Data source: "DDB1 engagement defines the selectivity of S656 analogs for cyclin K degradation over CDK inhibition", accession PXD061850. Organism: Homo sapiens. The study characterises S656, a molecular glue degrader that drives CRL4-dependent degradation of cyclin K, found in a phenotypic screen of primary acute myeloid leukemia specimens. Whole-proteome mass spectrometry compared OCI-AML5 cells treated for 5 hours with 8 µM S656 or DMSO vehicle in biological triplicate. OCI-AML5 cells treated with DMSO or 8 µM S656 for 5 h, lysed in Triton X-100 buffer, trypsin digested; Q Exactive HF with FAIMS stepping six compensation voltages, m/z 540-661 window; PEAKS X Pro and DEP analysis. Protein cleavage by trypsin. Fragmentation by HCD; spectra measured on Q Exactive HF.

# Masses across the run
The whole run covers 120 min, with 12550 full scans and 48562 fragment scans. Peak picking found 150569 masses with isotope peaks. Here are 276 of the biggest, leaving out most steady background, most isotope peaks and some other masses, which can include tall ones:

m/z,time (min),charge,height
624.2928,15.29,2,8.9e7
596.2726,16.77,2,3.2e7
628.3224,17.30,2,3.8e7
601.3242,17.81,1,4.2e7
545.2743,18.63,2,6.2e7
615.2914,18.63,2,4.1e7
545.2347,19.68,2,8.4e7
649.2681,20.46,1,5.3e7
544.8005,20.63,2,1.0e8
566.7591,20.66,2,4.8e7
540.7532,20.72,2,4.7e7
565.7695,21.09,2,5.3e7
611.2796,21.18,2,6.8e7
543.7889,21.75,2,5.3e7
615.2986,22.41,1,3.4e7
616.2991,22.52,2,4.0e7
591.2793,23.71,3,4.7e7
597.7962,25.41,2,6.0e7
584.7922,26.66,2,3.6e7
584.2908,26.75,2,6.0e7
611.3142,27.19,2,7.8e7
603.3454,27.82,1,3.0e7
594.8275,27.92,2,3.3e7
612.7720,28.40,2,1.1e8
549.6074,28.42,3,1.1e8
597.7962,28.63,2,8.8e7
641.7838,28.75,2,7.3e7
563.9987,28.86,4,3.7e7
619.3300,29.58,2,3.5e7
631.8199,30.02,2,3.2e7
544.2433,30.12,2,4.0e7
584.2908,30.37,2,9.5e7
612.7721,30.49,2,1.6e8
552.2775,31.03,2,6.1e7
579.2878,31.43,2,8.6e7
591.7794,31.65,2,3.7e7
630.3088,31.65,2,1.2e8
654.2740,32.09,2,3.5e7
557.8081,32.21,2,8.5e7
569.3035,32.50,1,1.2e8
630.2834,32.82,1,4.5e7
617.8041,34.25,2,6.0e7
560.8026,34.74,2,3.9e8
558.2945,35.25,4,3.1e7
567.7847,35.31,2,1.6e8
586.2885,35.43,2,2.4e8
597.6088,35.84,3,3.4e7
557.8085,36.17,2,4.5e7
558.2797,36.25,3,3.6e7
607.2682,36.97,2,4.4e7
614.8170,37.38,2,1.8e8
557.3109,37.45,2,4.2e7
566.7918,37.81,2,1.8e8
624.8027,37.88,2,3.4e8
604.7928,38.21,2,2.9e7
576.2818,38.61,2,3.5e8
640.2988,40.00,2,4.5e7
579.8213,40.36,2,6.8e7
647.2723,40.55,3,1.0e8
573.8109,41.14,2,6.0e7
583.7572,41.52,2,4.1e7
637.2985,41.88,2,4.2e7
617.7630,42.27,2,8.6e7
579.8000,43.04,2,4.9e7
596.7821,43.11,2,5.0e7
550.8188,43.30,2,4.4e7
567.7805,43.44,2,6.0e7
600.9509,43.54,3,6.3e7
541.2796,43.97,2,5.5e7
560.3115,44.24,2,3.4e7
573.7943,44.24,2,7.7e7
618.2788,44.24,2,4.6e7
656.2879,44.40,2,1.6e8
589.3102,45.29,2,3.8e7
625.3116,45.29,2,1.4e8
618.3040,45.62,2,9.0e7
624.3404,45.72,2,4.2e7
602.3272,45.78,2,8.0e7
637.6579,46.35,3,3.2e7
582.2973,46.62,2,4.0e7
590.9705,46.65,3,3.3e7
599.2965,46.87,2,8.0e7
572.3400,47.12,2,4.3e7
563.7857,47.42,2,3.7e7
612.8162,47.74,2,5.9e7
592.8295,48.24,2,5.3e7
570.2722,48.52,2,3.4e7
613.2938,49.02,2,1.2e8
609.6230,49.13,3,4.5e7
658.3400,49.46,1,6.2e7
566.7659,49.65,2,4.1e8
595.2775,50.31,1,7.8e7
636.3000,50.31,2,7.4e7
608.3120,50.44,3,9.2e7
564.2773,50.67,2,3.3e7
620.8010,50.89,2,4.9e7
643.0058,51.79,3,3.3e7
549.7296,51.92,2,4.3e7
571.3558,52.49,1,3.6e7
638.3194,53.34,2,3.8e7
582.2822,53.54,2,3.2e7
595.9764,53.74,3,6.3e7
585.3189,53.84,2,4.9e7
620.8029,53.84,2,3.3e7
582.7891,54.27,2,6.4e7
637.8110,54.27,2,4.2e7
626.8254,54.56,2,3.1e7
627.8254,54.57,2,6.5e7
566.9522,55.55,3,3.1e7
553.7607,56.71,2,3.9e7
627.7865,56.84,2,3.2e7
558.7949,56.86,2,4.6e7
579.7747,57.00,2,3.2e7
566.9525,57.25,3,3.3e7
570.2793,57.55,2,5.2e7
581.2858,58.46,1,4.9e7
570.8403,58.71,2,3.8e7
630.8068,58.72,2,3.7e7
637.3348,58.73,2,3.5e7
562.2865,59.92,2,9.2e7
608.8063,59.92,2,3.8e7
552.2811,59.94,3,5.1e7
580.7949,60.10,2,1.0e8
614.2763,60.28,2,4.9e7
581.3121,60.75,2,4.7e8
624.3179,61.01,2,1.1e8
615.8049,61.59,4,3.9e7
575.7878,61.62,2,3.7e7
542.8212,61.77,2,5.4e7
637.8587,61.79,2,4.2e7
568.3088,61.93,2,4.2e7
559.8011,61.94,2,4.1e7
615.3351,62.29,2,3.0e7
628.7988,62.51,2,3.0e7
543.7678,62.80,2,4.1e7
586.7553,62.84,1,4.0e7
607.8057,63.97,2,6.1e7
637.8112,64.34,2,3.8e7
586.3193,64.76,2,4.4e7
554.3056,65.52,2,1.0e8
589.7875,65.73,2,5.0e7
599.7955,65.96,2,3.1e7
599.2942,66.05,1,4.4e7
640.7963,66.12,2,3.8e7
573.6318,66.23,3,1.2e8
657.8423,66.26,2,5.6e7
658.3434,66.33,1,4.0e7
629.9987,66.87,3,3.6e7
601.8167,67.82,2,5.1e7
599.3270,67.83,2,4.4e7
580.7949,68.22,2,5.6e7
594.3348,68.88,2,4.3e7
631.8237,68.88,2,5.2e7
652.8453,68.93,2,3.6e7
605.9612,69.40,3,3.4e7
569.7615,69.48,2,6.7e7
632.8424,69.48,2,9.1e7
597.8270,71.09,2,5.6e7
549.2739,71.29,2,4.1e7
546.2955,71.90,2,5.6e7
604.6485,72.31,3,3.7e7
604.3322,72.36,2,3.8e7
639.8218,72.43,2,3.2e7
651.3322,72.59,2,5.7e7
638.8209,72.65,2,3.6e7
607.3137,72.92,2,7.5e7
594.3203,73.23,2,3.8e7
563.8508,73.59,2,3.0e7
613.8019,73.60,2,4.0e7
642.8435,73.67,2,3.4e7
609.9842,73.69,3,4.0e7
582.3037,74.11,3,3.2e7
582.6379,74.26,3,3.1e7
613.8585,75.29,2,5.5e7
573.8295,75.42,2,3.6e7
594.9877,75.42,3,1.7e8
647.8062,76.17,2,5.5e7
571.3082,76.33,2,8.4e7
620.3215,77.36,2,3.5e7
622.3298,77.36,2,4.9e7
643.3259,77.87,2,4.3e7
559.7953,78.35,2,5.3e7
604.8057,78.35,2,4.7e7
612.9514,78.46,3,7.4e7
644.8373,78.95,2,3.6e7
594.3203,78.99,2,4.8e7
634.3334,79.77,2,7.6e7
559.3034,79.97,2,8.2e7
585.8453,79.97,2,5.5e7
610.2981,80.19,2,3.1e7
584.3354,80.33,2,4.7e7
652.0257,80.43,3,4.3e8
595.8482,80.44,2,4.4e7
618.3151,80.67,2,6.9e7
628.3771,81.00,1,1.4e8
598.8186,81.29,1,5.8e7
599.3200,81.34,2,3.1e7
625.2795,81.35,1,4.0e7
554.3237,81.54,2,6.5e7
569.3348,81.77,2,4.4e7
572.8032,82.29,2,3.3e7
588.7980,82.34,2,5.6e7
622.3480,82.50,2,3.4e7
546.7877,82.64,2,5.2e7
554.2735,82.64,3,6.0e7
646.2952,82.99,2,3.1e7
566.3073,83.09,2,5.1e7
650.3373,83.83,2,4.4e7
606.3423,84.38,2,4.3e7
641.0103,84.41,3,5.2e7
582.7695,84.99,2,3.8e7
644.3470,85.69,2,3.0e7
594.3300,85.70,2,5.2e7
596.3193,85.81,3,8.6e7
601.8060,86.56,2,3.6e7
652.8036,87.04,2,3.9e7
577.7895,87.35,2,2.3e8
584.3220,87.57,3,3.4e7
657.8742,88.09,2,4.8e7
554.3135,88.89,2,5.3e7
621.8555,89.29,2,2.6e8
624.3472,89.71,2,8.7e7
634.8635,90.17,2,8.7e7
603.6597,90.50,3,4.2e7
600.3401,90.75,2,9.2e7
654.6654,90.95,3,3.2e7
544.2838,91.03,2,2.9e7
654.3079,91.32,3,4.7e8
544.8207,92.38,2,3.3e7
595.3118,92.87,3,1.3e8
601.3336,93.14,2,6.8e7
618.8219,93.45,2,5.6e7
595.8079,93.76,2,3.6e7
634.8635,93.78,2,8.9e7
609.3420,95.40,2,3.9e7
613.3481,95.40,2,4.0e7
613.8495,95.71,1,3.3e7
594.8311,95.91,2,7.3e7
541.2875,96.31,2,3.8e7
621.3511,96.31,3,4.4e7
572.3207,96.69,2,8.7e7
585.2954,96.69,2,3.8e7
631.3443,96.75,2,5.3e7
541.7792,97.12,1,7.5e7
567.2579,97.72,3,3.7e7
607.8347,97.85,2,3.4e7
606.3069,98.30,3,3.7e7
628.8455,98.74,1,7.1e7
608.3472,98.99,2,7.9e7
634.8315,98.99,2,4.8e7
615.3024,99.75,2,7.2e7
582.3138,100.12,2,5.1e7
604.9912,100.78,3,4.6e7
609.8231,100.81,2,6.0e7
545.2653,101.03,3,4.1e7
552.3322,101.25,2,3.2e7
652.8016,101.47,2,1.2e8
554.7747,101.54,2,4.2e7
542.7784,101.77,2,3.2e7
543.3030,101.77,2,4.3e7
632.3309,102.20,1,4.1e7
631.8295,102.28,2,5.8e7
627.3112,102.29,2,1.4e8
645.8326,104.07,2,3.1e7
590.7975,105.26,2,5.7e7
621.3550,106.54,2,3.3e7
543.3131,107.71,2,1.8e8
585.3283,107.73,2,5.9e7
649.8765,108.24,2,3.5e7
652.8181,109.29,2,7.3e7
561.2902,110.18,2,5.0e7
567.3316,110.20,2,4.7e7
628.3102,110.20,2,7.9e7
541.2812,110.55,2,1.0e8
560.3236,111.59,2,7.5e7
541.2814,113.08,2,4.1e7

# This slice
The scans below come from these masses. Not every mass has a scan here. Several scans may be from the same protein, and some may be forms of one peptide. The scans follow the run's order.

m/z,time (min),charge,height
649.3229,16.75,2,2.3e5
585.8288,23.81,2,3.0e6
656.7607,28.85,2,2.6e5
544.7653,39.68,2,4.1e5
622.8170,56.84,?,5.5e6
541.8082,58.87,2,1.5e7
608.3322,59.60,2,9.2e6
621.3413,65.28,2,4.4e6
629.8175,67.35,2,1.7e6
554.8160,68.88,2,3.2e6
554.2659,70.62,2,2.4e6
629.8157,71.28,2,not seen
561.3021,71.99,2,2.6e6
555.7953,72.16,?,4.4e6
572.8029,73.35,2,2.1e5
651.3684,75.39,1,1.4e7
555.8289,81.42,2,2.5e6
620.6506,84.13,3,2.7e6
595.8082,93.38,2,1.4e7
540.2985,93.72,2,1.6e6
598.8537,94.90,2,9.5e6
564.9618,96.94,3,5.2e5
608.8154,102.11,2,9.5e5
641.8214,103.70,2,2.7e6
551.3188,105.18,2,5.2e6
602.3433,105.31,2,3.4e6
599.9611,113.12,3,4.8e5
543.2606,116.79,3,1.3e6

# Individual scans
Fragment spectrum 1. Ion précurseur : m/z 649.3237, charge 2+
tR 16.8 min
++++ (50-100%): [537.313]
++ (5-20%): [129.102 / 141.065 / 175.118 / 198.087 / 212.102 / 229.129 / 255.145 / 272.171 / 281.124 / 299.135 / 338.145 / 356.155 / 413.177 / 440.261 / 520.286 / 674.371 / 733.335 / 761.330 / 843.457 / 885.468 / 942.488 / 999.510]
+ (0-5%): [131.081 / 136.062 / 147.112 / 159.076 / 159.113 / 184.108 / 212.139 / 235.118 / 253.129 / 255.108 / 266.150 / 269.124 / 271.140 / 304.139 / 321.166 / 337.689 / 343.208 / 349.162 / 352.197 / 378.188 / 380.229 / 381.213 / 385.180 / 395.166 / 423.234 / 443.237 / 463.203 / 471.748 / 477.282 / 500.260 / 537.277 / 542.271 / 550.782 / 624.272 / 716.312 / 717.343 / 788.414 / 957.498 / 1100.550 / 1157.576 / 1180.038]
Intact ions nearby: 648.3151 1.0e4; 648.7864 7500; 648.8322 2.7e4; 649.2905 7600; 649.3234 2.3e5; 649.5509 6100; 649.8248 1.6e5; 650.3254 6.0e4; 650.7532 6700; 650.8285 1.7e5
Best match: (+26)-GGGTGGPNHPPAPR
Confidence: 0.90
Other contenders: none close
Source protein: Protein PRRC2A (PRRC2A, P48634)
Fragment ions:
131.081,internal GT-CO
141.065,b2+
159.076,internal GT
175.118,y1+
184.108,internal PN-CO
198.087,b3+
212.102,internal PN
235.118,internal HP
255.145,y2-NH3+
266.150,internal PPA
269.124,internal GPN
271.140,a4+
272.171,y2+
281.124,b4-H2O+
299.135,b4+
338.145,b5-H2O+
343.208,y3+
349.162,internal PNH
356.155,b5+
385.180,a6+
395.166,b6-H2O+
413.177,b6+
423.234,y4-NH3+
440.261,y4+
443.237,y8++
471.748,y9++
500.260,y10++
520.286,y5-NH3+
537.313,y5+
542.271,y11-NH3++
550.782,y11++
624.272,b8+
674.371,y6+
733.335,a9+
761.330,b9+
788.414,y7+
885.468,y8+
942.488,y9+
999.510,y10+
1100.550,y11+
1157.576,y12+

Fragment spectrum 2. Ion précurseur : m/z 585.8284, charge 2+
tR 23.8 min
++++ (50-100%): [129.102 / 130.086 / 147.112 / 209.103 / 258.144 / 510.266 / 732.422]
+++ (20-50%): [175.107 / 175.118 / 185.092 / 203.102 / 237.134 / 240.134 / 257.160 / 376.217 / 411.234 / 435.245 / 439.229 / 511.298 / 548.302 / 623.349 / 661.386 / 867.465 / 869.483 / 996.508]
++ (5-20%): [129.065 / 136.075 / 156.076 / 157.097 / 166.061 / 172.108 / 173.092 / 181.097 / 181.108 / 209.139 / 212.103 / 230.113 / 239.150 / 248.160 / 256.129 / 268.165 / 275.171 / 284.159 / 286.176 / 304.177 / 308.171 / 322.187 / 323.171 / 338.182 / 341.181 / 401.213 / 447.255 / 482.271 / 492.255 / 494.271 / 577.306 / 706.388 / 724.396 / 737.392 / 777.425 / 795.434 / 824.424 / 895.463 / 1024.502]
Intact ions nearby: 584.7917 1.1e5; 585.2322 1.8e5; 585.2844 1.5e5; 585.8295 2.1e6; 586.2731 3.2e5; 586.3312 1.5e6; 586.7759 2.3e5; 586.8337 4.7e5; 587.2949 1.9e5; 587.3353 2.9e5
Best match: TTVHAITATQK
Confidence: 0.99
Other contenders: none close
Source protein: Glyceraldehyde-3-phosphate dehydrogenase (GAPDH, P04406)
Fragment ions:
129.102,y1-H2O+
130.086,y1-NH3+
147.112,y1+
173.092,internal TA
175.107,a2+
181.108,internal HA-CO
185.092,b2-H2O+
203.102,b2+
209.103,internal HA
209.139,internal VH-CO
212.103,internal TQ-H2O
230.113,internal TQ
237.134,internal VH
257.160,y2-H2O+
258.144,y2-NH3+
268.165,internal AIT-H2O
275.171,y2+
284.159,b3-H2O+
286.176,internal AIT
308.171,internal VHA
322.187,internal HAI
338.182,internal TVH
376.217,y3+
411.234,a4+
435.245,y8++
439.229,b4+
447.255,y4+
482.271,a5+
492.255,b5-H2O+
510.266,b5+
548.302,y5+
623.349,b6+
661.386,y6+
706.388,b7-H2O+
724.396,b7+
732.422,y7+
777.425,b8-H2O+
795.434,b8+
869.483,y8+

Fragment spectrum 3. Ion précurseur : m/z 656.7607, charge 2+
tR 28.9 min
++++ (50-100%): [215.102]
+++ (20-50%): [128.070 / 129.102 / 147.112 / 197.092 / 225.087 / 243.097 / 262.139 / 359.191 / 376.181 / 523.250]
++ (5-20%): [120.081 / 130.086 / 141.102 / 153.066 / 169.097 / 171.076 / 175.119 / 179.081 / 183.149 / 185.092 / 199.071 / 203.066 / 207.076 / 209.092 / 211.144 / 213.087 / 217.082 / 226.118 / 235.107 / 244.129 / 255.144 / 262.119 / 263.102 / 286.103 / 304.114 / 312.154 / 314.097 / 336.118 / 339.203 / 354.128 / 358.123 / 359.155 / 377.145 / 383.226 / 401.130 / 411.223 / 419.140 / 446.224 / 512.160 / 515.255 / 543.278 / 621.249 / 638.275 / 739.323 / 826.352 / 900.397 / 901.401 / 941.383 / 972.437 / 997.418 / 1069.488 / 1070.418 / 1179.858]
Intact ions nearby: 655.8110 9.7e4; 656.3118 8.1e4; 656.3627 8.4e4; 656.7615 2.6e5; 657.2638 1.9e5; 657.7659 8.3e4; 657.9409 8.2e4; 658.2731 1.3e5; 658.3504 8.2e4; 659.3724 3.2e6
Best match: (+26)-ESEDSTDFNDK
Confidence: 0.90
Other contenders: none close
Source protein: Small ribosomal subunit protein uS2m (MRPS2, Q9Y399)
Fragment ions:
120.081,immonium F
128.070,a1+
129.102,y1-H2O+
130.086,y1-NH3+
147.112,y1+
199.071,internal SE-H2O
203.066,internal DS
215.102,a2+
217.082,internal SE
225.087,b2-H2O+
235.107,internal DF-CO
243.097,b2+
244.129,y2-H2O+
262.119,internal FN
262.139,y2+
263.102,internal DF
286.103,internal DST-H2O
304.114,internal DST
354.128,b3-H2O+
359.155,y3-NH3+
376.181,y3+
377.145,internal DFN
419.140,internal SEDS
523.250,y4+
621.249,y5-NH3+
638.275,y5+
739.323,y6+
826.352,y7+
941.383,y8+
1070.418,y9+

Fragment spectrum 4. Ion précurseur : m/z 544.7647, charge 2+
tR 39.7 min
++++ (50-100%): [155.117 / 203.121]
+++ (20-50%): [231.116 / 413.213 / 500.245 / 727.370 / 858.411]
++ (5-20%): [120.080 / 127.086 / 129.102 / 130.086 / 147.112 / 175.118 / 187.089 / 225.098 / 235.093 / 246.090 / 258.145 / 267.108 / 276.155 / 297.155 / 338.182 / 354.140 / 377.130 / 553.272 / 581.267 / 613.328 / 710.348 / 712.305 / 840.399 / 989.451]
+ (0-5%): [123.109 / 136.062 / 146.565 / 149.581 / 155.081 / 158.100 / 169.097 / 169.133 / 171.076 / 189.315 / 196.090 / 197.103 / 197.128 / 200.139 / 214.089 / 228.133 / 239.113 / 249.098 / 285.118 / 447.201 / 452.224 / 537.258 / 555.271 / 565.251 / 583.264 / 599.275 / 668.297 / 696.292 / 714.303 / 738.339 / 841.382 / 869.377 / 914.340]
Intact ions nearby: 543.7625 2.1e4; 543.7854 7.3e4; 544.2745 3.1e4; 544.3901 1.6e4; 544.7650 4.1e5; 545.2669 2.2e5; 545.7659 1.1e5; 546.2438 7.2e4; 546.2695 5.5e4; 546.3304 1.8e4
Best match: VMMNLSHEK
Confidence: 0.99
Other contenders: none close
Source protein: Tyrosine-protein kinase BTK (BTK, Q06187)
Fragment ions:
129.102,y1-H2O+
130.086,y1-NH3+
147.112,y1+
197.103,internal SH-CO
200.139,internal NL-CO
203.121,a2+
225.098,internal SH
228.133,internal NL
231.116,b2+
239.113,internal HE-CO
246.090,internal MN
249.098,internal HE-H2O
258.145,y2-H2O+
267.108,internal HE
276.155,y2+
338.182,internal LSH
354.140,internal SHE
377.130,internal MMN
413.213,y3+
452.224,internal NLSH
500.245,y4+
613.328,y5+
710.348,y6-NH3+
727.370,y6+
840.399,y7-H2O+
841.382,y7-NH3+
858.411,y7+
989.451,y8+

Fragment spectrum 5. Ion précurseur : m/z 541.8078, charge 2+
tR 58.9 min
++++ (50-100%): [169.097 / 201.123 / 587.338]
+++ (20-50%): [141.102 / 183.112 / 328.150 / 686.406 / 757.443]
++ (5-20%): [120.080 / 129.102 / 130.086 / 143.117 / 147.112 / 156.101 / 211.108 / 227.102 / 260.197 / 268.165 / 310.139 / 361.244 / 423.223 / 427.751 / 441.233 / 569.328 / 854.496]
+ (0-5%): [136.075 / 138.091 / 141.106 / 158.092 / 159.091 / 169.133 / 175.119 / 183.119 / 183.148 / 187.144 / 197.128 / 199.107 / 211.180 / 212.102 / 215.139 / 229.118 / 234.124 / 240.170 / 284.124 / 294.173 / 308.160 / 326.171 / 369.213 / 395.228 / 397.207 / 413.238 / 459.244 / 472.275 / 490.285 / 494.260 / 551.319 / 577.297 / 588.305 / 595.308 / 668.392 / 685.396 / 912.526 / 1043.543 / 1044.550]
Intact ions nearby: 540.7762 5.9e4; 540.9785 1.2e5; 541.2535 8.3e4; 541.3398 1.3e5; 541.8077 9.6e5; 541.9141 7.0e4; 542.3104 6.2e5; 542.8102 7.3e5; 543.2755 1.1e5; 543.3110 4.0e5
Best match: EVPAVPETLK
Confidence: 0.99
Other contenders: none close
Source protein: Large ribosomal subunit protein uL30 (RPL7, P18124)
Fragment ions:
129.102,y1-H2O+
130.086,y1-NH3+
141.102,internal PA-CO
147.112,y1+
169.097,internal PA
169.133,internal VP-CO
187.144,internal TL-CO
197.128,internal VP
199.107,internal PE-CO
201.123,a2+
211.108,b2-H2O+
215.139,internal TL
227.102,internal PE
229.118,b2+
260.197,y2+
268.165,internal VPA
294.173,y5++
308.160,b3-H2O+
310.139,internal PET-H2O
326.171,b3+
328.150,internal PET
361.244,y3+
369.213,a4+
397.207,b4+
427.751,y8++
441.233,internal PETL
472.275,y4-H2O+
490.285,y4+
494.260,internal PAVPE
569.328,y5-H2O+
587.338,y5+
595.308,internal PAVPET
668.392,y6-H2O+
686.406,y6+
757.443,y7+
854.496,y8+

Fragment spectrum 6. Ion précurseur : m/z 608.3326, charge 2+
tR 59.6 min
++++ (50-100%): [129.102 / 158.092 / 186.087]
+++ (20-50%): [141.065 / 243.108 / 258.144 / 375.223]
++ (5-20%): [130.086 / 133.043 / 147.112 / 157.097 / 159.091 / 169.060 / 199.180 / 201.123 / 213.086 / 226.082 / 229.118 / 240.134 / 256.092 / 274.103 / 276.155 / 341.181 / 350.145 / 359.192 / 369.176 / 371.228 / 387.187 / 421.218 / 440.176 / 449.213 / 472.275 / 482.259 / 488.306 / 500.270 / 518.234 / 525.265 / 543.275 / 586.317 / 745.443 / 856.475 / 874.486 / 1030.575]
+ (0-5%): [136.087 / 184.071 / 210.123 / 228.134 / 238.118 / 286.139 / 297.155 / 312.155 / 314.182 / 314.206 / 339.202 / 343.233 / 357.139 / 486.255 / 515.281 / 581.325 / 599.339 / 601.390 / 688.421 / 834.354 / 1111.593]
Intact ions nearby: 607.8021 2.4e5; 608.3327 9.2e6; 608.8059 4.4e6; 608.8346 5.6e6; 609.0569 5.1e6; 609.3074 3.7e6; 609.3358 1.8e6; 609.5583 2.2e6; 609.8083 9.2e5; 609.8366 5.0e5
Best match: NAGVEGSLIVEK
Confidence: 0.99
Other contenders: none close
Source protein: 60 kDa heat shock protein, mitochondrial (HSPD1, P10809)
Fragment ions:
129.102,y1-H2O+
130.086,y1-NH3+
147.112,y1+
157.097,internal GV
158.092,a2+
169.060,b2-NH3+
186.087,b2+
201.123,internal SL
226.082,b3-NH3+
228.134,internal AGV
229.118,internal VE
243.108,b3+
256.092,internal EGS-H2O
258.144,y2-H2O+
274.103,internal EGS
276.155,y2+
286.139,internal GVE
314.206,internal SLI
371.228,internal GSLI
375.223,y3+
387.187,internal EGSL
488.306,y4+
601.390,y5+
688.421,y6+
745.443,y7+
856.475,y8-H2O+
874.486,y8+
1030.575,y10+

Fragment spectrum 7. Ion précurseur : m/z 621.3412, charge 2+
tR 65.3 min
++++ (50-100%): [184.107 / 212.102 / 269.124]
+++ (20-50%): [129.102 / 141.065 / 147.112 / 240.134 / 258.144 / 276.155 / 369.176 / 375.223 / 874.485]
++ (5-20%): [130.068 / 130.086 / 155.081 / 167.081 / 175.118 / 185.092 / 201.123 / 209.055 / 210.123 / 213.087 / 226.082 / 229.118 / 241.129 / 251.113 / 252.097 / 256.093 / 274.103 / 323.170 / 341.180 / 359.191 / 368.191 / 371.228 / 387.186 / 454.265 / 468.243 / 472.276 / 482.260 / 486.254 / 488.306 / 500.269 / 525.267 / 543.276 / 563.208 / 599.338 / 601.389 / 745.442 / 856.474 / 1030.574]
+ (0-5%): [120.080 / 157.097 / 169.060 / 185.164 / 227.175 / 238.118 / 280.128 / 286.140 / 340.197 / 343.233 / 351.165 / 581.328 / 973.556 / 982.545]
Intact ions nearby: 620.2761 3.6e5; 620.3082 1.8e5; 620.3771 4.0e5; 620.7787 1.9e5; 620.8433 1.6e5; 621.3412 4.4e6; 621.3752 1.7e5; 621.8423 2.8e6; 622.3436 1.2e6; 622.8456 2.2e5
Against scan 6, this peptide measures about 26.02 Da heavier. The peaks in common include scan 6's y1+, y2+, y3+, y4+, y5+, y7+, y8+ and y10+. Moved by the same mass: scan 6's b2+ to 212.102, b3+ to 269.124.
Best match: (+26)-NAGVEGSLIVEK
Confidence: 0.80
Other contenders: none close
Source protein: 60 kDa heat shock protein, mitochondrial (HSPD1, P10809), if the peptide is right
Fragment ions:
129.102,y1-H2O+
130.086,y1-NH3+
141.065,b1+
147.112,y1+
157.097,internal GV
184.107,a2+
201.123,internal SL
212.102,b2+
227.175,internal LI
229.118,internal VE
241.129,a3+
251.113,b3-H2O+
252.097,b3-NH3+
256.093,internal EGS-H2O
258.144,y2-H2O+
269.124,b3+
274.103,internal EGS
276.155,y2+
286.140,internal GVE
340.197,a4+
351.165,b4-NH3+
368.191,b4+
371.228,internal GSLI
375.223,y3+
387.186,internal EGSL
488.306,y4+
601.389,y5+
745.442,y7+
856.474,y8-H2O+
874.485,y8+
973.556,y9+
1030.574,y10+

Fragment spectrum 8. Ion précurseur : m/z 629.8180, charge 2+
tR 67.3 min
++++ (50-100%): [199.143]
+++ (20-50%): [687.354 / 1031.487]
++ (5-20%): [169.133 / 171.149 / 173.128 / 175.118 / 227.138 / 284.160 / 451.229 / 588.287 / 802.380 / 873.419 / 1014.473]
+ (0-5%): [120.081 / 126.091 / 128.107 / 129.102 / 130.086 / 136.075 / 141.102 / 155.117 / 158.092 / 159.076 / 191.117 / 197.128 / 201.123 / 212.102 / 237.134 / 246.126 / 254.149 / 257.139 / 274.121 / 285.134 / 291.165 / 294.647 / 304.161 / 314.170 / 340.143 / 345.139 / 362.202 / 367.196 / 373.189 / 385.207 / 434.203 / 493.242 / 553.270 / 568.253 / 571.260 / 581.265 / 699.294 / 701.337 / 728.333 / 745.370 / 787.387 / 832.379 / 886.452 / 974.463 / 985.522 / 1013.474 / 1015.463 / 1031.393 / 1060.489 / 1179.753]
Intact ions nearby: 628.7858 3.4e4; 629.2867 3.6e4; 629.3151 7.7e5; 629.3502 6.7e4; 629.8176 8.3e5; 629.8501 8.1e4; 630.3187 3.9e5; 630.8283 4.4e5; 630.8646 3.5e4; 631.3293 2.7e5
Best match: no confident match

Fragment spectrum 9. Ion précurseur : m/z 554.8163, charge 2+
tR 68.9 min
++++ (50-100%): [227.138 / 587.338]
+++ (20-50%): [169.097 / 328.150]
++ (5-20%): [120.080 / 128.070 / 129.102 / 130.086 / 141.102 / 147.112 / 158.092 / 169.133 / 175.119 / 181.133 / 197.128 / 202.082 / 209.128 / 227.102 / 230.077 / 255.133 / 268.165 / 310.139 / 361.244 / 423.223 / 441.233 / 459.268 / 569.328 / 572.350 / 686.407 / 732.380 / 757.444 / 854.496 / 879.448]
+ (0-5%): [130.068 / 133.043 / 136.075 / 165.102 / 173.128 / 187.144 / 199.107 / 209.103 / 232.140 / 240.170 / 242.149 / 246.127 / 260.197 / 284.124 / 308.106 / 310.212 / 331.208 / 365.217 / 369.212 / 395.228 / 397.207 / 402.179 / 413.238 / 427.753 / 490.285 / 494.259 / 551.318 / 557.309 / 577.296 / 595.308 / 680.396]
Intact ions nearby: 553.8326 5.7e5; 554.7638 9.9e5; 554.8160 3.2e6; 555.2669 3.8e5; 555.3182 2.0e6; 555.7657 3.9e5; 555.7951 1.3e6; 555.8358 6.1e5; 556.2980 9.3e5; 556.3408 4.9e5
Compared with scan 5, the neutral mass is about 26.02 Da heavier. Recurring here: scan 5's y2+, y3+, y4+, y5+, y6+, y7+, y8+ and y8++. Shifted by that mass: that scan's b2+ to 255.133, b4+ to 423.223.
Best match: (+26)-EVPAVPETLK
Confidence: 0.90
Other contenders: none close
Source protein: Large ribosomal subunit protein uL30 (RPL7, P18124)
Fragment ions:
128.070,a1+
129.102,y1-H2O+
130.086,y1-NH3+
141.102,internal PA-CO
147.112,y1+
169.097,internal PA
169.133,internal VP-CO
197.128,internal VP
199.107,internal PE-CO
227.102,internal PE
227.138,a2+
255.133,b2+
260.197,y2+
268.165,internal VPA
310.139,internal PET-H2O
328.150,internal PET
361.244,y3+
365.217,internal PAVP
395.228,a4+
397.207,internal AVPE
423.223,b4+
427.753,y8++
441.233,internal PETL
490.285,y4+
494.259,internal PAVPE
569.328,y5-H2O+
587.338,y5+
595.308,internal PAVPET
686.407,y6+
757.444,y7+
854.496,y8+

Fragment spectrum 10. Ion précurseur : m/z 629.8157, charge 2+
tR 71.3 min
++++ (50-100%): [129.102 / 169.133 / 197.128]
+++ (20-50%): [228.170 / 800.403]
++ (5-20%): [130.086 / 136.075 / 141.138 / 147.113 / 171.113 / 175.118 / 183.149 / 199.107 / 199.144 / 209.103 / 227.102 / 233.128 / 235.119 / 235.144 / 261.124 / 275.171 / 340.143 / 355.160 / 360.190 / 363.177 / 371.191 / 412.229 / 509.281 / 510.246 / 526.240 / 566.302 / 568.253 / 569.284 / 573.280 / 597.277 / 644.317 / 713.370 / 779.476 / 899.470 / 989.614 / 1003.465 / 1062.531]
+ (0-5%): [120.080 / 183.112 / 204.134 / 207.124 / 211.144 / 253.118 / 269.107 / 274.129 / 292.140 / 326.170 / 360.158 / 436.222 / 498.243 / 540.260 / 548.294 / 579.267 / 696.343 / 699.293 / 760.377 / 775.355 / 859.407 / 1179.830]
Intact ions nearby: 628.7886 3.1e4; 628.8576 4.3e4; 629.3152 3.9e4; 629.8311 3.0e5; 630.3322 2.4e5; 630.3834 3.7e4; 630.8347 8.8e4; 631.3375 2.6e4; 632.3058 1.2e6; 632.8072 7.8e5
Best match: (cam)-VVDLMAHMASK
Confidence: 0.70
Other contenders: none close
Source protein: Glyceraldehyde-3-phosphate dehydrogenase (GAPDH, P04406), if the peptide is right
Fragment ions:
129.102,a1+
130.086,y1-NH3+
147.113,y1+
228.170,a2+
340.143,internal MAH
360.158,internal DLM
371.191,b3+
436.222,y4+
573.280,y5+
644.317,y6+
775.355,y7+
1003.465,y9+

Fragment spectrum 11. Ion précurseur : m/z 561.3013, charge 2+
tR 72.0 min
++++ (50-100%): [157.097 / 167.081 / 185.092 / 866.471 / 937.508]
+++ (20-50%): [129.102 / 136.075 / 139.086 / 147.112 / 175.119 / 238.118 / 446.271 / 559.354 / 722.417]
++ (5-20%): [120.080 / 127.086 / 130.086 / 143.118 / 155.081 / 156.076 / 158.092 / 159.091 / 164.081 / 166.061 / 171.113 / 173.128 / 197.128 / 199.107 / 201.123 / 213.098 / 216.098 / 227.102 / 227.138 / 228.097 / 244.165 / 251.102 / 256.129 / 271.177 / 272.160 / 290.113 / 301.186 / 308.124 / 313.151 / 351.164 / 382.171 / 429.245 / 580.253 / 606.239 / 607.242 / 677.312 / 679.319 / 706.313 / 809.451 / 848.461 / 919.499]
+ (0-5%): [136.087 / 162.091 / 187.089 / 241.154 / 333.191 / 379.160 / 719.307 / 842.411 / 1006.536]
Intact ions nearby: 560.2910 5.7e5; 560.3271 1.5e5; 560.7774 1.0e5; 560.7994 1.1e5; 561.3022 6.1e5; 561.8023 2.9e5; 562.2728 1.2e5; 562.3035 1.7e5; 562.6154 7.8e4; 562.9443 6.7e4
Best match: (+26)-ASAGSYISALR
Confidence: 0.85
Other contenders: none close
Source protein: Proteasome subunit beta type-8 (PSMB8, P28062)
Fragment ions:
136.075,immonium Y
157.097,a2+
158.092,y1-NH3+
167.081,b2-H2O+
173.128,internal IS-CO
175.119,y1+
185.092,b2+
201.123,internal IS
216.098,internal SAG
238.118,b3-H2O+
251.102,internal SY
256.129,b3+
271.177,y2-NH3+
272.160,internal ISA
290.113,internal GSY-H2O
308.124,internal GSY
313.151,b4+
379.160,internal AGSY
382.171,b5-H2O+
429.245,y4-NH3+
446.271,y4+
559.354,y5+
722.417,y6+
809.451,y7+
848.461,y8-H2O+
866.471,y8+
919.499,y9-H2O+
937.508,y9+
1006.536,y10-H2O+

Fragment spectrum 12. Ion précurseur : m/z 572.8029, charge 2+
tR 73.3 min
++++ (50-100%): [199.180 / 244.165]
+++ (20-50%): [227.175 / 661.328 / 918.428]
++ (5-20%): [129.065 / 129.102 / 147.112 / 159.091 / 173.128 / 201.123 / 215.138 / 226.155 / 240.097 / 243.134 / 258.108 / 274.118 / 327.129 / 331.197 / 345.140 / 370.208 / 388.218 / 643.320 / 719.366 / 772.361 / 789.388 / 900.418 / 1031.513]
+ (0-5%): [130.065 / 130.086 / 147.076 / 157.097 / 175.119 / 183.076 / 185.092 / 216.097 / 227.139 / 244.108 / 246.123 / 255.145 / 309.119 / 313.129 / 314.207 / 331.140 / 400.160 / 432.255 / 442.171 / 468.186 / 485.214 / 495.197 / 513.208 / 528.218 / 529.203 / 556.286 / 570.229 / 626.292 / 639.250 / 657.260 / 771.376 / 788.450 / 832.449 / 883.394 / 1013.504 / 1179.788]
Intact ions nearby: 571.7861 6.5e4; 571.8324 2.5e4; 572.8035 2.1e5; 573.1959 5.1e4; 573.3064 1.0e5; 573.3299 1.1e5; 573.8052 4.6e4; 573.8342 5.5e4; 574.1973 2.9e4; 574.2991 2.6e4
Best match: IIEQSWGSPK
Confidence: 0.99
Other contenders: none close
Source protein: 60 kDa heat shock protein, mitochondrial (HSPD1, P10809)
Fragment ions:
129.102,y1-H2O+
130.086,y1-NH3+
147.112,y1+
157.097,internal SP-CO
159.091,immonium W
185.092,internal SP
199.180,a2+
215.138,internal IE-CO
216.097,internal QS
226.155,y2-H2O+
227.139,y2-NH3+
227.175,b2+
240.097,internal EQ-H2O
243.134,internal IE
244.108,internal WG
244.165,y2+
246.123,internal SW-CO
258.108,internal EQ
274.118,internal SW
313.129,internal SWG-H2O
327.129,internal EQS-H2O
331.140,internal SWG
331.197,y3+
345.140,internal EQS
370.208,y4-H2O+
388.218,y4+
556.286,y5-H2O+
643.320,y6-H2O+
661.328,y6+
771.376,y7-H2O+
772.361,y7-NH3+
789.388,y7+
900.418,y8-H2O+
918.428,y8+
1013.504,y9-H2O+
1031.513,y9+

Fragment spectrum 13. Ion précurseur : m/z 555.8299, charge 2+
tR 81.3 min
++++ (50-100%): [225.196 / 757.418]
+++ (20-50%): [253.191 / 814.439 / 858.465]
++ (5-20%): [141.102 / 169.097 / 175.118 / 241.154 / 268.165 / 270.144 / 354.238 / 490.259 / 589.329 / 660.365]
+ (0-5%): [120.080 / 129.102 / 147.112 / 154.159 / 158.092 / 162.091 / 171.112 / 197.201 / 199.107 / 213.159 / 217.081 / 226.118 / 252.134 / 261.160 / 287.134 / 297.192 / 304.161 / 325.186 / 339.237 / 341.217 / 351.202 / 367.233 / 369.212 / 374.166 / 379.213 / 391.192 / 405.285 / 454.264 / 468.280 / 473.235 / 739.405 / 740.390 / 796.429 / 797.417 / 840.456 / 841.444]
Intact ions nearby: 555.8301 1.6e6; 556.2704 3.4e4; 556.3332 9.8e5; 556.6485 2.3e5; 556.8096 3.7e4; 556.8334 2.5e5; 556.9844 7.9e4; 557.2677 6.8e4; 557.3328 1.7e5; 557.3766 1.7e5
Best match: (+26)-LITPAVVSER
Confidence: 0.85
Other contenders: none close
Source protein: Small ribosomal subunit protein eS25 (RPS25, P62851)
Fragment ions:
141.102,internal PA-CO
158.092,y1-NH3+
169.097,internal PA
171.112,internal AV
175.118,y1+
199.107,internal TP
217.081,internal SE
225.196,a2+
252.134,internal TPA-H2O
253.191,b2+
268.165,internal PAV
270.144,internal TPA
287.134,y2-NH3+
304.161,y2+
354.238,b3+
367.233,internal PAVV
369.212,internal TPAV
374.166,y3-NH3+
379.213,y7++
391.192,y3+
454.264,internal PAVVS
473.235,y4-NH3+
490.259,y4+
589.329,y5+
660.365,y6+
739.405,y7-H2O+
740.390,y7-NH3+
757.418,y7+
840.456,y8-H2O+
841.444,y8-NH3+
858.465,y8+

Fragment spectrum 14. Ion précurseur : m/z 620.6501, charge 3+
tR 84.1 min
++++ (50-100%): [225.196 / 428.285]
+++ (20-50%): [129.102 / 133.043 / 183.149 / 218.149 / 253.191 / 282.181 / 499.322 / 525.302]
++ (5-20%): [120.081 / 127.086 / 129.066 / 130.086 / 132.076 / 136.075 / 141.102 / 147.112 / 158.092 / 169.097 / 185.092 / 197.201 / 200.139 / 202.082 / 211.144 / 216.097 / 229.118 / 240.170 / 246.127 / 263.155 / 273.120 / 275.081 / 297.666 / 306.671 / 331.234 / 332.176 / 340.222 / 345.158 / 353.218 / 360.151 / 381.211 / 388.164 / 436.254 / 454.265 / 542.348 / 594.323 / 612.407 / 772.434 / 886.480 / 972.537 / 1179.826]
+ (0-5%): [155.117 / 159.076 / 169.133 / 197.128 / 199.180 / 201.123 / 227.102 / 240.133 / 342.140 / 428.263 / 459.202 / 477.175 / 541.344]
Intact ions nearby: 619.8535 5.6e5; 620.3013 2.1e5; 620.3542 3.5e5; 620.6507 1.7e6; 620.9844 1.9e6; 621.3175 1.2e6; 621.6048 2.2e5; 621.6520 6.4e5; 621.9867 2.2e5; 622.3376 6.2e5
Best match: (+26)-IISNASC(cam)TTNC(cam)LAPLAK
Confidence: 0.90
Other contenders: none close
Source protein: Glyceraldehyde-3-phosphate dehydrogenase (GAPDH, P04406)
Fragment ions:
129.102,y1-H2O+
130.086,y1-NH3+
133.043,immonium C(cam)
141.102,internal AP-CO
147.112,y1+
159.076,internal AS
169.097,internal AP
183.149,internal PL-CO
200.139,y2-H2O+
201.123,y2-NH3+
202.082,internal SN
211.144,internal PL
216.097,internal TN
218.149,y2+
225.196,a2+
253.191,b2+
273.120,internal SNA
275.081,internal NC(cam)
282.181,internal LAP
331.234,y3+
340.222,b3+
345.158,internal C(cam)LA
353.218,internal APLA
360.151,internal SNAS
388.164,internal NC(cam)L
428.285,y4+
436.254,b4-H2O+
454.265,b4+
459.202,internal NC(cam)LA
477.175,internal C(cam)TTN
499.322,y5+
525.302,b5+
594.323,b6-H2O+
612.407,y6+
772.434,y7+
886.480,y8+

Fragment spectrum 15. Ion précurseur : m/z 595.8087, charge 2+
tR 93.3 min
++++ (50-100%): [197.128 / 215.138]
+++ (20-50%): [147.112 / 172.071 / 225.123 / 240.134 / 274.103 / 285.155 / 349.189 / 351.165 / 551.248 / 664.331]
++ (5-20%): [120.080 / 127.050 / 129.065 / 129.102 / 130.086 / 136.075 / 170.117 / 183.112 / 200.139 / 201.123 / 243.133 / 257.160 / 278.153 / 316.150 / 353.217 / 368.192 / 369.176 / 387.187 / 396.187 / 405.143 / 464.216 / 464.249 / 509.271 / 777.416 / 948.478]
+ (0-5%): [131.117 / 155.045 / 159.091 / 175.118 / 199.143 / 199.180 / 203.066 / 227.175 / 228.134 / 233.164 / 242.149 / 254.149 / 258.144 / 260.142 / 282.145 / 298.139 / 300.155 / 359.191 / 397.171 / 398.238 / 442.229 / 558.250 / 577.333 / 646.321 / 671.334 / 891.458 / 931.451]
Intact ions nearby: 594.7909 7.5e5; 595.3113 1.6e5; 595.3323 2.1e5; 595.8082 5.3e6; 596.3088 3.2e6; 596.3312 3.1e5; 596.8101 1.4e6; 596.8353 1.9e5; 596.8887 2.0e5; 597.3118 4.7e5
Best match: EIGNIISDAMK
Confidence: 0.99
Other contenders: none close
Source protein: 60 kDa heat shock protein, mitochondrial (HSPD1, P10809)
Fragment ions:
129.102,y1-H2O+
130.086,y1-NH3+
147.112,y1+
172.071,internal GN
183.112,internal IS-H2O
199.180,internal II-CO
200.139,internal NI-CO
201.123,internal IS
203.066,internal SD
215.138,a2+
225.123,b2-H2O+
227.175,internal II
228.134,internal NI
243.133,b2+
260.142,y2-H2O+
274.103,internal SDA
278.153,y2+
282.145,b3-H2O+
285.155,internal IGN
298.139,internal ISD-H2O
300.155,b3+
316.150,internal ISD
349.189,y3+
387.187,internal ISDA
396.187,b4-H2O+
397.171,b4-NH3+
398.238,internal IGNI
405.143,internal SDAM
464.216,y4+
509.271,b5-H2O+
551.248,y5+
646.321,y6-H2O+
664.331,y6+
777.416,y7+
891.458,y8+
931.451,y9-NH3+
948.478,y9+

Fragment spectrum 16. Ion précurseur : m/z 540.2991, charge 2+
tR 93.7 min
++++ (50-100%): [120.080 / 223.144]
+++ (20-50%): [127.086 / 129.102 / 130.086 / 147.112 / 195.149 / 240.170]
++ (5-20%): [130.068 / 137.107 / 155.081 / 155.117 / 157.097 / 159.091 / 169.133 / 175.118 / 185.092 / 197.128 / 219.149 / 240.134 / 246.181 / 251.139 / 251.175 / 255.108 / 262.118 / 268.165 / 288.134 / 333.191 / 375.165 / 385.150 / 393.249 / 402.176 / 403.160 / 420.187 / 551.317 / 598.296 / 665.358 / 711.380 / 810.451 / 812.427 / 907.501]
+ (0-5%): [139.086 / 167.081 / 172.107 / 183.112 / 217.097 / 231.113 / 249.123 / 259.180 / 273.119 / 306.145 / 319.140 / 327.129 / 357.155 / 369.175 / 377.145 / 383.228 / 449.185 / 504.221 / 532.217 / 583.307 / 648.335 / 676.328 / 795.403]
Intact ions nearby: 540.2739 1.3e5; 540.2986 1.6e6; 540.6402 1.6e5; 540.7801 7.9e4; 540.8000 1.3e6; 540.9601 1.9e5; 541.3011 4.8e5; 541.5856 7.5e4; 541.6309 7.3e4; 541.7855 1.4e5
Best match: (+26)-QIFNGTFVK
Confidence: 0.90
Other contenders: none close
Source protein: Large ribosomal subunit protein uL30 (RPL7, P18124)
Fragment ions:
120.080,immonium F
127.086,a1+
129.102,y1-H2O+
130.086,y1-NH3+
147.112,y1+
155.081,b1+
231.113,internal TF-H2O
240.170,a2+
246.181,y2+
249.123,internal TF
251.139,b2-NH3+
255.108,internal NGT-H2O
262.118,internal FN
268.165,b2+
273.119,internal NGT
288.134,internal GTF-H2O
306.145,internal GTF
319.140,internal FNG
393.249,y3+
420.187,internal FNGT
551.317,y5+
648.335,y6-NH3+
665.358,y6+
795.403,y7-NH3+
812.427,y7+
907.501,y8-H2O+

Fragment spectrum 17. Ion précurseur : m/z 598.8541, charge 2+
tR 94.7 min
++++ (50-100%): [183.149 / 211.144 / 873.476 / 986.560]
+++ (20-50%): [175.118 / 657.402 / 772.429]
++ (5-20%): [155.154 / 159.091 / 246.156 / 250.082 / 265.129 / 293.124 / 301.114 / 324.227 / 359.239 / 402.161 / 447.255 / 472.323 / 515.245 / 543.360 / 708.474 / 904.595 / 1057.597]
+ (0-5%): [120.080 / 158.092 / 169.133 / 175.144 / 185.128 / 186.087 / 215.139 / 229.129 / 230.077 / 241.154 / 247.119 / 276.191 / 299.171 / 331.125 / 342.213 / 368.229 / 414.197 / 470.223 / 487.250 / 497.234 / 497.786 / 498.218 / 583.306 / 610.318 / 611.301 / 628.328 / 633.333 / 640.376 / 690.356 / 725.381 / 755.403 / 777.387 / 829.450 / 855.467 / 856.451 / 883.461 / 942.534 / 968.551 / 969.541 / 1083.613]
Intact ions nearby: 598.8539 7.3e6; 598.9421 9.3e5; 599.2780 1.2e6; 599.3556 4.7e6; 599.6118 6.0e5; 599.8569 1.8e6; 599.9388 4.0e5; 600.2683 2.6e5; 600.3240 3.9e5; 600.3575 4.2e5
Best match: (+26)-IALTDNALIAR
Confidence: 0.80
Other contenders: none close
Source protein: Large ribosomal subunit protein uL30 (RPL7, P18124), if the peptide is right
Fragment ions:
158.092,y1-NH3+
175.118,y1+
183.149,a2+
185.128,internal AL
186.087,internal NA
211.144,b2+
215.139,internal LT
229.129,y2-NH3+
230.077,internal DN
246.156,y2+
299.171,internal NAL
301.114,internal DNA
324.227,b3+
331.125,internal TDN
342.213,y3-NH3+
359.239,y3+
402.161,internal TDNA
414.197,internal DNAL
472.323,y4+
543.360,y5+
640.376,y6-NH3+
657.402,y6+
725.381,b7+
755.403,y7-NH3+
772.429,y7+
855.467,y8-H2O+
856.451,y8-NH3+
873.476,y8+
968.551,y9-H2O+
969.541,y9-NH3+
986.560,y9+
1057.597,y10+

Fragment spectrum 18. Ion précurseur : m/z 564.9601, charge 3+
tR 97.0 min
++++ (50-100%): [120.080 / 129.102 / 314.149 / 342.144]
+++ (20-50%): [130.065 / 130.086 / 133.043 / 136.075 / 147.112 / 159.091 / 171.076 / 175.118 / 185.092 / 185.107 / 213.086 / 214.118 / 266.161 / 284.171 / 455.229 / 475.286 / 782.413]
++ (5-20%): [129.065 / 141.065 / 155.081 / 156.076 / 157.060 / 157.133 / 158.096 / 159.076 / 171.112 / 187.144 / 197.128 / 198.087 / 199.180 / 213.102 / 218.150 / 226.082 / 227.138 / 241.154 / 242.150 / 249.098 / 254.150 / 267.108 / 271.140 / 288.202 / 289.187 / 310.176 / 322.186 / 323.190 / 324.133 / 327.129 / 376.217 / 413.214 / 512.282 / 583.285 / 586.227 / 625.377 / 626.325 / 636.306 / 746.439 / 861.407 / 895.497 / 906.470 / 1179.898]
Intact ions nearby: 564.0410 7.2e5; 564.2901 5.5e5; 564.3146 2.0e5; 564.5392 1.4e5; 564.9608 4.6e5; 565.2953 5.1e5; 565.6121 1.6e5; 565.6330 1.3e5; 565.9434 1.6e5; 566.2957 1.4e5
Best match: (+26)-EWIQNTLGVNVEHK
Confidence: 0.90
Other contenders: none close
Source protein: Alkyldihydroxyacetonephosphate synthase, peroxisomal (AGPS, O00116)
Fragment ions:
129.102,y1-H2O+
130.086,y1-NH3+
147.112,y1+
159.091,immonium W
266.161,y2-H2O+
271.140,internal GVN
284.171,y2+
314.149,a2+
324.133,b2-H2O+
342.144,b2+
413.214,y3+
455.229,b3+
512.282,y4+
583.285,b4+
626.325,y5+
782.413,y7+
895.497,y8+

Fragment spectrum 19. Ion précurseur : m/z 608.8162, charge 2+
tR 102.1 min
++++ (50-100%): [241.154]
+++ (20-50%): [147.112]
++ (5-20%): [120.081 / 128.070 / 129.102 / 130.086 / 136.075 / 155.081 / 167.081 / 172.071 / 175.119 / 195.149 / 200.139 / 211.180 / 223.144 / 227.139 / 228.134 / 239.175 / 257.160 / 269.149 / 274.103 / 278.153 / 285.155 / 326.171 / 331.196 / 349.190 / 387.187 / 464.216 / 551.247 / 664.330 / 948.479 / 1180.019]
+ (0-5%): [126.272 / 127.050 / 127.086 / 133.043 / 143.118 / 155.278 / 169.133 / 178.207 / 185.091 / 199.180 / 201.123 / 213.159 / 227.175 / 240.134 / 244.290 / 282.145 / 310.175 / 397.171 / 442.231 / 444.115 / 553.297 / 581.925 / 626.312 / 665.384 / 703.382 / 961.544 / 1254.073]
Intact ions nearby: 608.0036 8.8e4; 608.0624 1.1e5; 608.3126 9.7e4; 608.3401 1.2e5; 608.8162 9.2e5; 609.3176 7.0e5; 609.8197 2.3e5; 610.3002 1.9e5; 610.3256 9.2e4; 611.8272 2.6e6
Relative to scan 15, the neutral mass is about 26.01 Da heavier. Recurring here: scan 15's y1+, y2+, y3+, y4+, y5+, y6+ and y9+. Moved by the same mass: scan 15's b2+ to 269.149, b3+ to 326.171.
Best match: (+26)-EIGNIISDAMK
Confidence: 0.90
Other contenders: none close
Source protein: 60 kDa heat shock protein, mitochondrial (HSPD1, P10809)
Fragment ions:
128.070,a1+
129.102,y1-H2O+
130.086,y1-NH3+
147.112,y1+
172.071,internal GN
199.180,internal II-CO
200.139,internal NI-CO
201.123,internal IS
227.175,internal II
228.134,internal NI
241.154,a2+
269.149,b2+
274.103,internal SDA
278.153,y2+
285.155,internal IGN
326.171,b3+
349.190,y3+
387.187,internal ISDA
464.216,y4+
551.247,y5+
553.297,b5+
664.330,y6+
948.479,y9+

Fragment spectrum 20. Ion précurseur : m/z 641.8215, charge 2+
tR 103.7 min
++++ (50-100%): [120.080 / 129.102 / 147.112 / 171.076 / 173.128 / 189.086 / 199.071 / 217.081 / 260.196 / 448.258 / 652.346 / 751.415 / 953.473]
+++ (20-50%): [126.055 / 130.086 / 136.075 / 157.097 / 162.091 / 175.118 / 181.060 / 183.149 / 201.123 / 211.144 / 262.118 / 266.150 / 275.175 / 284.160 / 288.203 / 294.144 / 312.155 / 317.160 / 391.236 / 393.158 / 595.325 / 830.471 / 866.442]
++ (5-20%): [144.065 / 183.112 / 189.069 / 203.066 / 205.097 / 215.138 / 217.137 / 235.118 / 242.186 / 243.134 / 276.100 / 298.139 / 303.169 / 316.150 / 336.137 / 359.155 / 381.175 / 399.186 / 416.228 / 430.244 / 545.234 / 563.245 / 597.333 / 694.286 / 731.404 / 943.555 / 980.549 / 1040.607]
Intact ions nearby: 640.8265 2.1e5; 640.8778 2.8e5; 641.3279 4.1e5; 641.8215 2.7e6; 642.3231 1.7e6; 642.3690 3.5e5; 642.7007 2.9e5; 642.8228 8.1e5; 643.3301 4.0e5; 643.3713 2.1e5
Best match: ESISDVGFGMLK
Confidence: 0.99
Other contenders: none close
Source protein: Alkyldihydroxyacetonephosphate synthase, peroxisomal (AGPS, O00116)
Fragment ions:
120.080,immonium F
129.102,y1-H2O+
130.086,y1-NH3+
147.112,y1+
157.097,internal VG
173.128,internal SI-CO
183.112,internal SI-H2O
189.069,internal GM
189.086,a2+
199.071,b2-H2O+
201.123,internal SI
203.066,internal SD
205.097,internal GF
217.081,b2+
242.186,y2-H2O+
260.196,y2+
262.118,internal GFG
298.139,internal ISD-H2O
312.155,b3-H2O+
316.150,internal ISD
336.137,internal FGM
359.155,internal SDVG
391.236,y3+
393.158,internal GFGM
399.186,b4-H2O+
430.244,y4-H2O+
448.258,y4+
595.325,y5+
652.346,y6+
751.415,y7+
866.442,y8+
953.473,y9+

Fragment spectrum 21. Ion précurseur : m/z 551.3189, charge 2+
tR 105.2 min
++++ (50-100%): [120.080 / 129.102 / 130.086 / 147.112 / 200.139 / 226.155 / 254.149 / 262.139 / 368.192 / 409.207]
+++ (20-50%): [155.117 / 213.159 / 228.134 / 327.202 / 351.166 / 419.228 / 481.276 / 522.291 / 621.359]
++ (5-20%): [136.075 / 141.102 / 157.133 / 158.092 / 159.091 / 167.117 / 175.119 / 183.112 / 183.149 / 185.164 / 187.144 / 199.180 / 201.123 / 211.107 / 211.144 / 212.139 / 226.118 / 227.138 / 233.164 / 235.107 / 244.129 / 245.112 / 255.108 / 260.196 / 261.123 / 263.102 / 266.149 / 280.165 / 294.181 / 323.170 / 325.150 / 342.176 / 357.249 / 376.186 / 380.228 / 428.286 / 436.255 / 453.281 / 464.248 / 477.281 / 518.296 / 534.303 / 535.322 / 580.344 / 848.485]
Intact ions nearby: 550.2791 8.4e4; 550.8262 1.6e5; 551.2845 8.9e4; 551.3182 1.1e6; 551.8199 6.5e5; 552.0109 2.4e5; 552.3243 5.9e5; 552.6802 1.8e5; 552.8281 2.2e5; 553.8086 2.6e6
Best match: (+26)-LNNLVLFDK
Confidence: 0.90
Other contenders: none close
Source protein: Small ribosomal subunit protein eS25 (RPS25, P62851)
Fragment ions:
120.080,immonium F
129.102,y1-H2O+
130.086,y1-NH3+
147.112,y1+
185.164,internal LV-CO
200.139,internal NL-CO
213.159,internal LV
226.155,a2+
228.134,internal NL
235.107,internal FD-CO
244.129,y2-H2O+
245.112,y2-NH3+
254.149,b2+
262.139,y2+
263.102,internal FD
327.202,internal NLV
342.176,internal NNL
351.166,b3-NH3+
368.192,b3+
376.186,internal LFD
409.207,y3+
453.281,a4+
464.248,b4-NH3+
481.276,b4+
522.291,y4+
580.344,b5+
621.359,y5+
848.485,y7+

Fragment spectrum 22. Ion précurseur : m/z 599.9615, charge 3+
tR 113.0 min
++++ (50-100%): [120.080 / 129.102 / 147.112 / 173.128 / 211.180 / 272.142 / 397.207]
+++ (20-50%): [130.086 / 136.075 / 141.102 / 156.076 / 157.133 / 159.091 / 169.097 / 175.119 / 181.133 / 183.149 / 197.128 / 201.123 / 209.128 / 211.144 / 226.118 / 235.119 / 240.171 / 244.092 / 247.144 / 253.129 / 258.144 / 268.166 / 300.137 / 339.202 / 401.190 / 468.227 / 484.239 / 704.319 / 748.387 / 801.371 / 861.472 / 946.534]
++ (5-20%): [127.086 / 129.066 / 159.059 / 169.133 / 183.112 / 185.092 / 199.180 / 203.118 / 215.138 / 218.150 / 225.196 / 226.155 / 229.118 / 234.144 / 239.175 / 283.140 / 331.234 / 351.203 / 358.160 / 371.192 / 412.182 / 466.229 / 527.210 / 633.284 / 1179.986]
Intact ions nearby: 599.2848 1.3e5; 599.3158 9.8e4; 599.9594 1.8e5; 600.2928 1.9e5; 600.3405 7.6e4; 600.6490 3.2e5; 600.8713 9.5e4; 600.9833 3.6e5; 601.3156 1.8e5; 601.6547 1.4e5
Best match: (+26)-C(cam)IPALDSLTPANEDQK
Confidence: 0.40
Other contenders: none close
Source protein: 60 kDa heat shock protein, mitochondrial (HSPD1, P10809), if the peptide is right
Fragment ions:
129.102,y1-H2O+
130.086,y1-NH3+
147.112,y1+
159.059,a1+
258.144,y2-NH3+
272.142,a2+
283.140,internal PAN
300.137,b2+
397.207,internal PALD
401.190,y7++
412.182,internal PANE
468.227,b4+
484.239,internal PALDS
527.210,internal PANED
633.284,y5+
704.319,y6+
801.371,y7+

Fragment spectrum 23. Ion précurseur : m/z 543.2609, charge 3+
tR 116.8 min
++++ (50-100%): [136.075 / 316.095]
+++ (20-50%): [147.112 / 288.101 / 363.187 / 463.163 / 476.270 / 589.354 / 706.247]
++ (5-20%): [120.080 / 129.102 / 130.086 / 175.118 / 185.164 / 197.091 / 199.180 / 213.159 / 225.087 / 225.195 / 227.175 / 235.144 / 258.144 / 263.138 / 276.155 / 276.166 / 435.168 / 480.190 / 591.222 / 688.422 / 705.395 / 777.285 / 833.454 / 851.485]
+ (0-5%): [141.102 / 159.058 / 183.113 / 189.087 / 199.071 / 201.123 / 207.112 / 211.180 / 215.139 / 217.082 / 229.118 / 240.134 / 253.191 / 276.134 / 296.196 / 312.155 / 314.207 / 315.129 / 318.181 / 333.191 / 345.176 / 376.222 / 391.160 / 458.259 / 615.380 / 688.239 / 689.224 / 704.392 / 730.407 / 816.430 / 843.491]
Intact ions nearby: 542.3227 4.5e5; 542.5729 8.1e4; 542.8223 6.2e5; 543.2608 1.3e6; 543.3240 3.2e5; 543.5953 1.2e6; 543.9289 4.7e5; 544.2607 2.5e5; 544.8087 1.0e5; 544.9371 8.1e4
Best match: (+26)-C(cam)EFQDAYVLLSEK
Confidence: 0.90
Other contenders: none close
Source protein: 60 kDa heat shock protein, mitochondrial (HSPD1, P10809)
Fragment ions:
120.080,immonium F
129.102,y1-H2O+
130.086,y1-NH3+
136.075,immonium Y
147.112,y1+
159.058,a1+
183.113,internal LS-H2O
185.164,internal VL-CO
189.087,internal SE-CO
199.071,internal SE-H2O
199.180,internal LL-CO
201.123,internal LS
213.159,internal VL
217.082,internal SE
227.175,internal LL
235.144,internal YV-CO
258.144,y2-H2O+
263.138,internal YV
276.134,internal FQ
276.155,y2+
288.101,a2+
296.196,internal LLS-H2O
314.207,internal LLS
315.129,internal QDA
316.095,b2+
345.176,y3-H2O+
363.187,y3+
376.222,internal YVL
391.160,internal FQD
435.168,a3+
458.259,y4-H2O+
463.163,b3+
476.270,y4+
589.354,y5+
591.222,b4+
688.239,b5-H2O+
688.422,y6+
689.224,b5-NH3+
706.247,b5+
777.285,b6+
851.485,y7+

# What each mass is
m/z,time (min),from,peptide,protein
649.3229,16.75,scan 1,(+26)-GGGTGGPNHPPAPR,PRRC2A
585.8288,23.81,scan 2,TTVHAITATQK,GAPDH
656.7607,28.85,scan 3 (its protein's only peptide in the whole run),(+26)-ESEDSTDFNDK,MRPS2 (rests on one peptide)
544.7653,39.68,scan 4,VMMNLSHEK,BTK
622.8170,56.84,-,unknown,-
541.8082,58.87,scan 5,EVPAVPETLK,RPL7
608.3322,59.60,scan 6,NAGVEGSLIVEK,HSPD1
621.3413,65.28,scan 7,(+26)-NAGVEGSLIVEK (uncertain),"HSPD1, if the peptide is right"
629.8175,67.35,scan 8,unknown,-
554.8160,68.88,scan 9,(+26)-EVPAVPETLK,RPL7
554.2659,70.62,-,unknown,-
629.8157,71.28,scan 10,(cam)-VVDLMAHMASK (uncertain),"GAPDH, if the peptide is right"
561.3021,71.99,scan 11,(+26)-ASAGSYISALR,PSMB8
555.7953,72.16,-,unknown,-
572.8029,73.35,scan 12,IIEQSWGSPK,HSPD1
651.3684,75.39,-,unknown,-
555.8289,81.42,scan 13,(+26)-LITPAVVSER,RPS25
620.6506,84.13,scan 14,(+26)-IISNASC(cam)TTNC(cam)LAPLAK,GAPDH
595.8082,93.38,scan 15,EIGNIISDAMK,HSPD1
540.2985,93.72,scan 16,(+26)-QIFNGTFVK,RPL7
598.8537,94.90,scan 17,(+26)-IALTDNALIAR (uncertain),"RPL7, if the peptide is right"
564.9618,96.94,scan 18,(+26)-EWIQNTLGVNVEHK,AGPS
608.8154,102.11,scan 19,(+26)-EIGNIISDAMK,HSPD1
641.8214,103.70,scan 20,ESISDVGFGMLK,AGPS
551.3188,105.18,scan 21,(+26)-LNNLVLFDK,RPS25
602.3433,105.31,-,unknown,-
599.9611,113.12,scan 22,(+26)-C(cam)IPALDSLTPANEDQK (only a guess),"HSPD1, if the peptide is right"
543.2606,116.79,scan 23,(+26)-C(cam)EFQDAYVLLSEK,HSPD1

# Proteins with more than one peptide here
- Scans 2 and 14: 2 peptides of Glyceraldehyde-3-phosphate dehydrogenase (GAPDH, P04406). These scans cover residues 146-162 and 176-186 of its 335 residues. Scan 10 may belong here too.
- Scans 5, 9 and 16: 2 peptides of Large ribosomal subunit protein uL30 (RPL7, P18124). These scans cover residues 10-19 and 116-124 of its 248 residues. Scan 17 may belong here too.
- Scans 6, 12, 15, 19 and 23: 4 peptides of 60 kDa heat shock protein, mitochondrial (HSPD1, P10809). These scans cover residues 63-72, 181-191, 237-249 and 482-493 of its 573 residues. Scans 7 and 22 may belong here too.
- Scans 13 and 21: 2 peptides of Small ribosomal subunit protein eS25 (RPS25, P62851). These scans cover residues 44-52 and 67-76 of its 125 residues.
- Scans 18 and 20: 2 peptides of Alkyldihydroxyacetonephosphate synthase, peroxisomal (AGPS, O00116). These scans cover residues 130-143 and 629-640 of its 658 residues.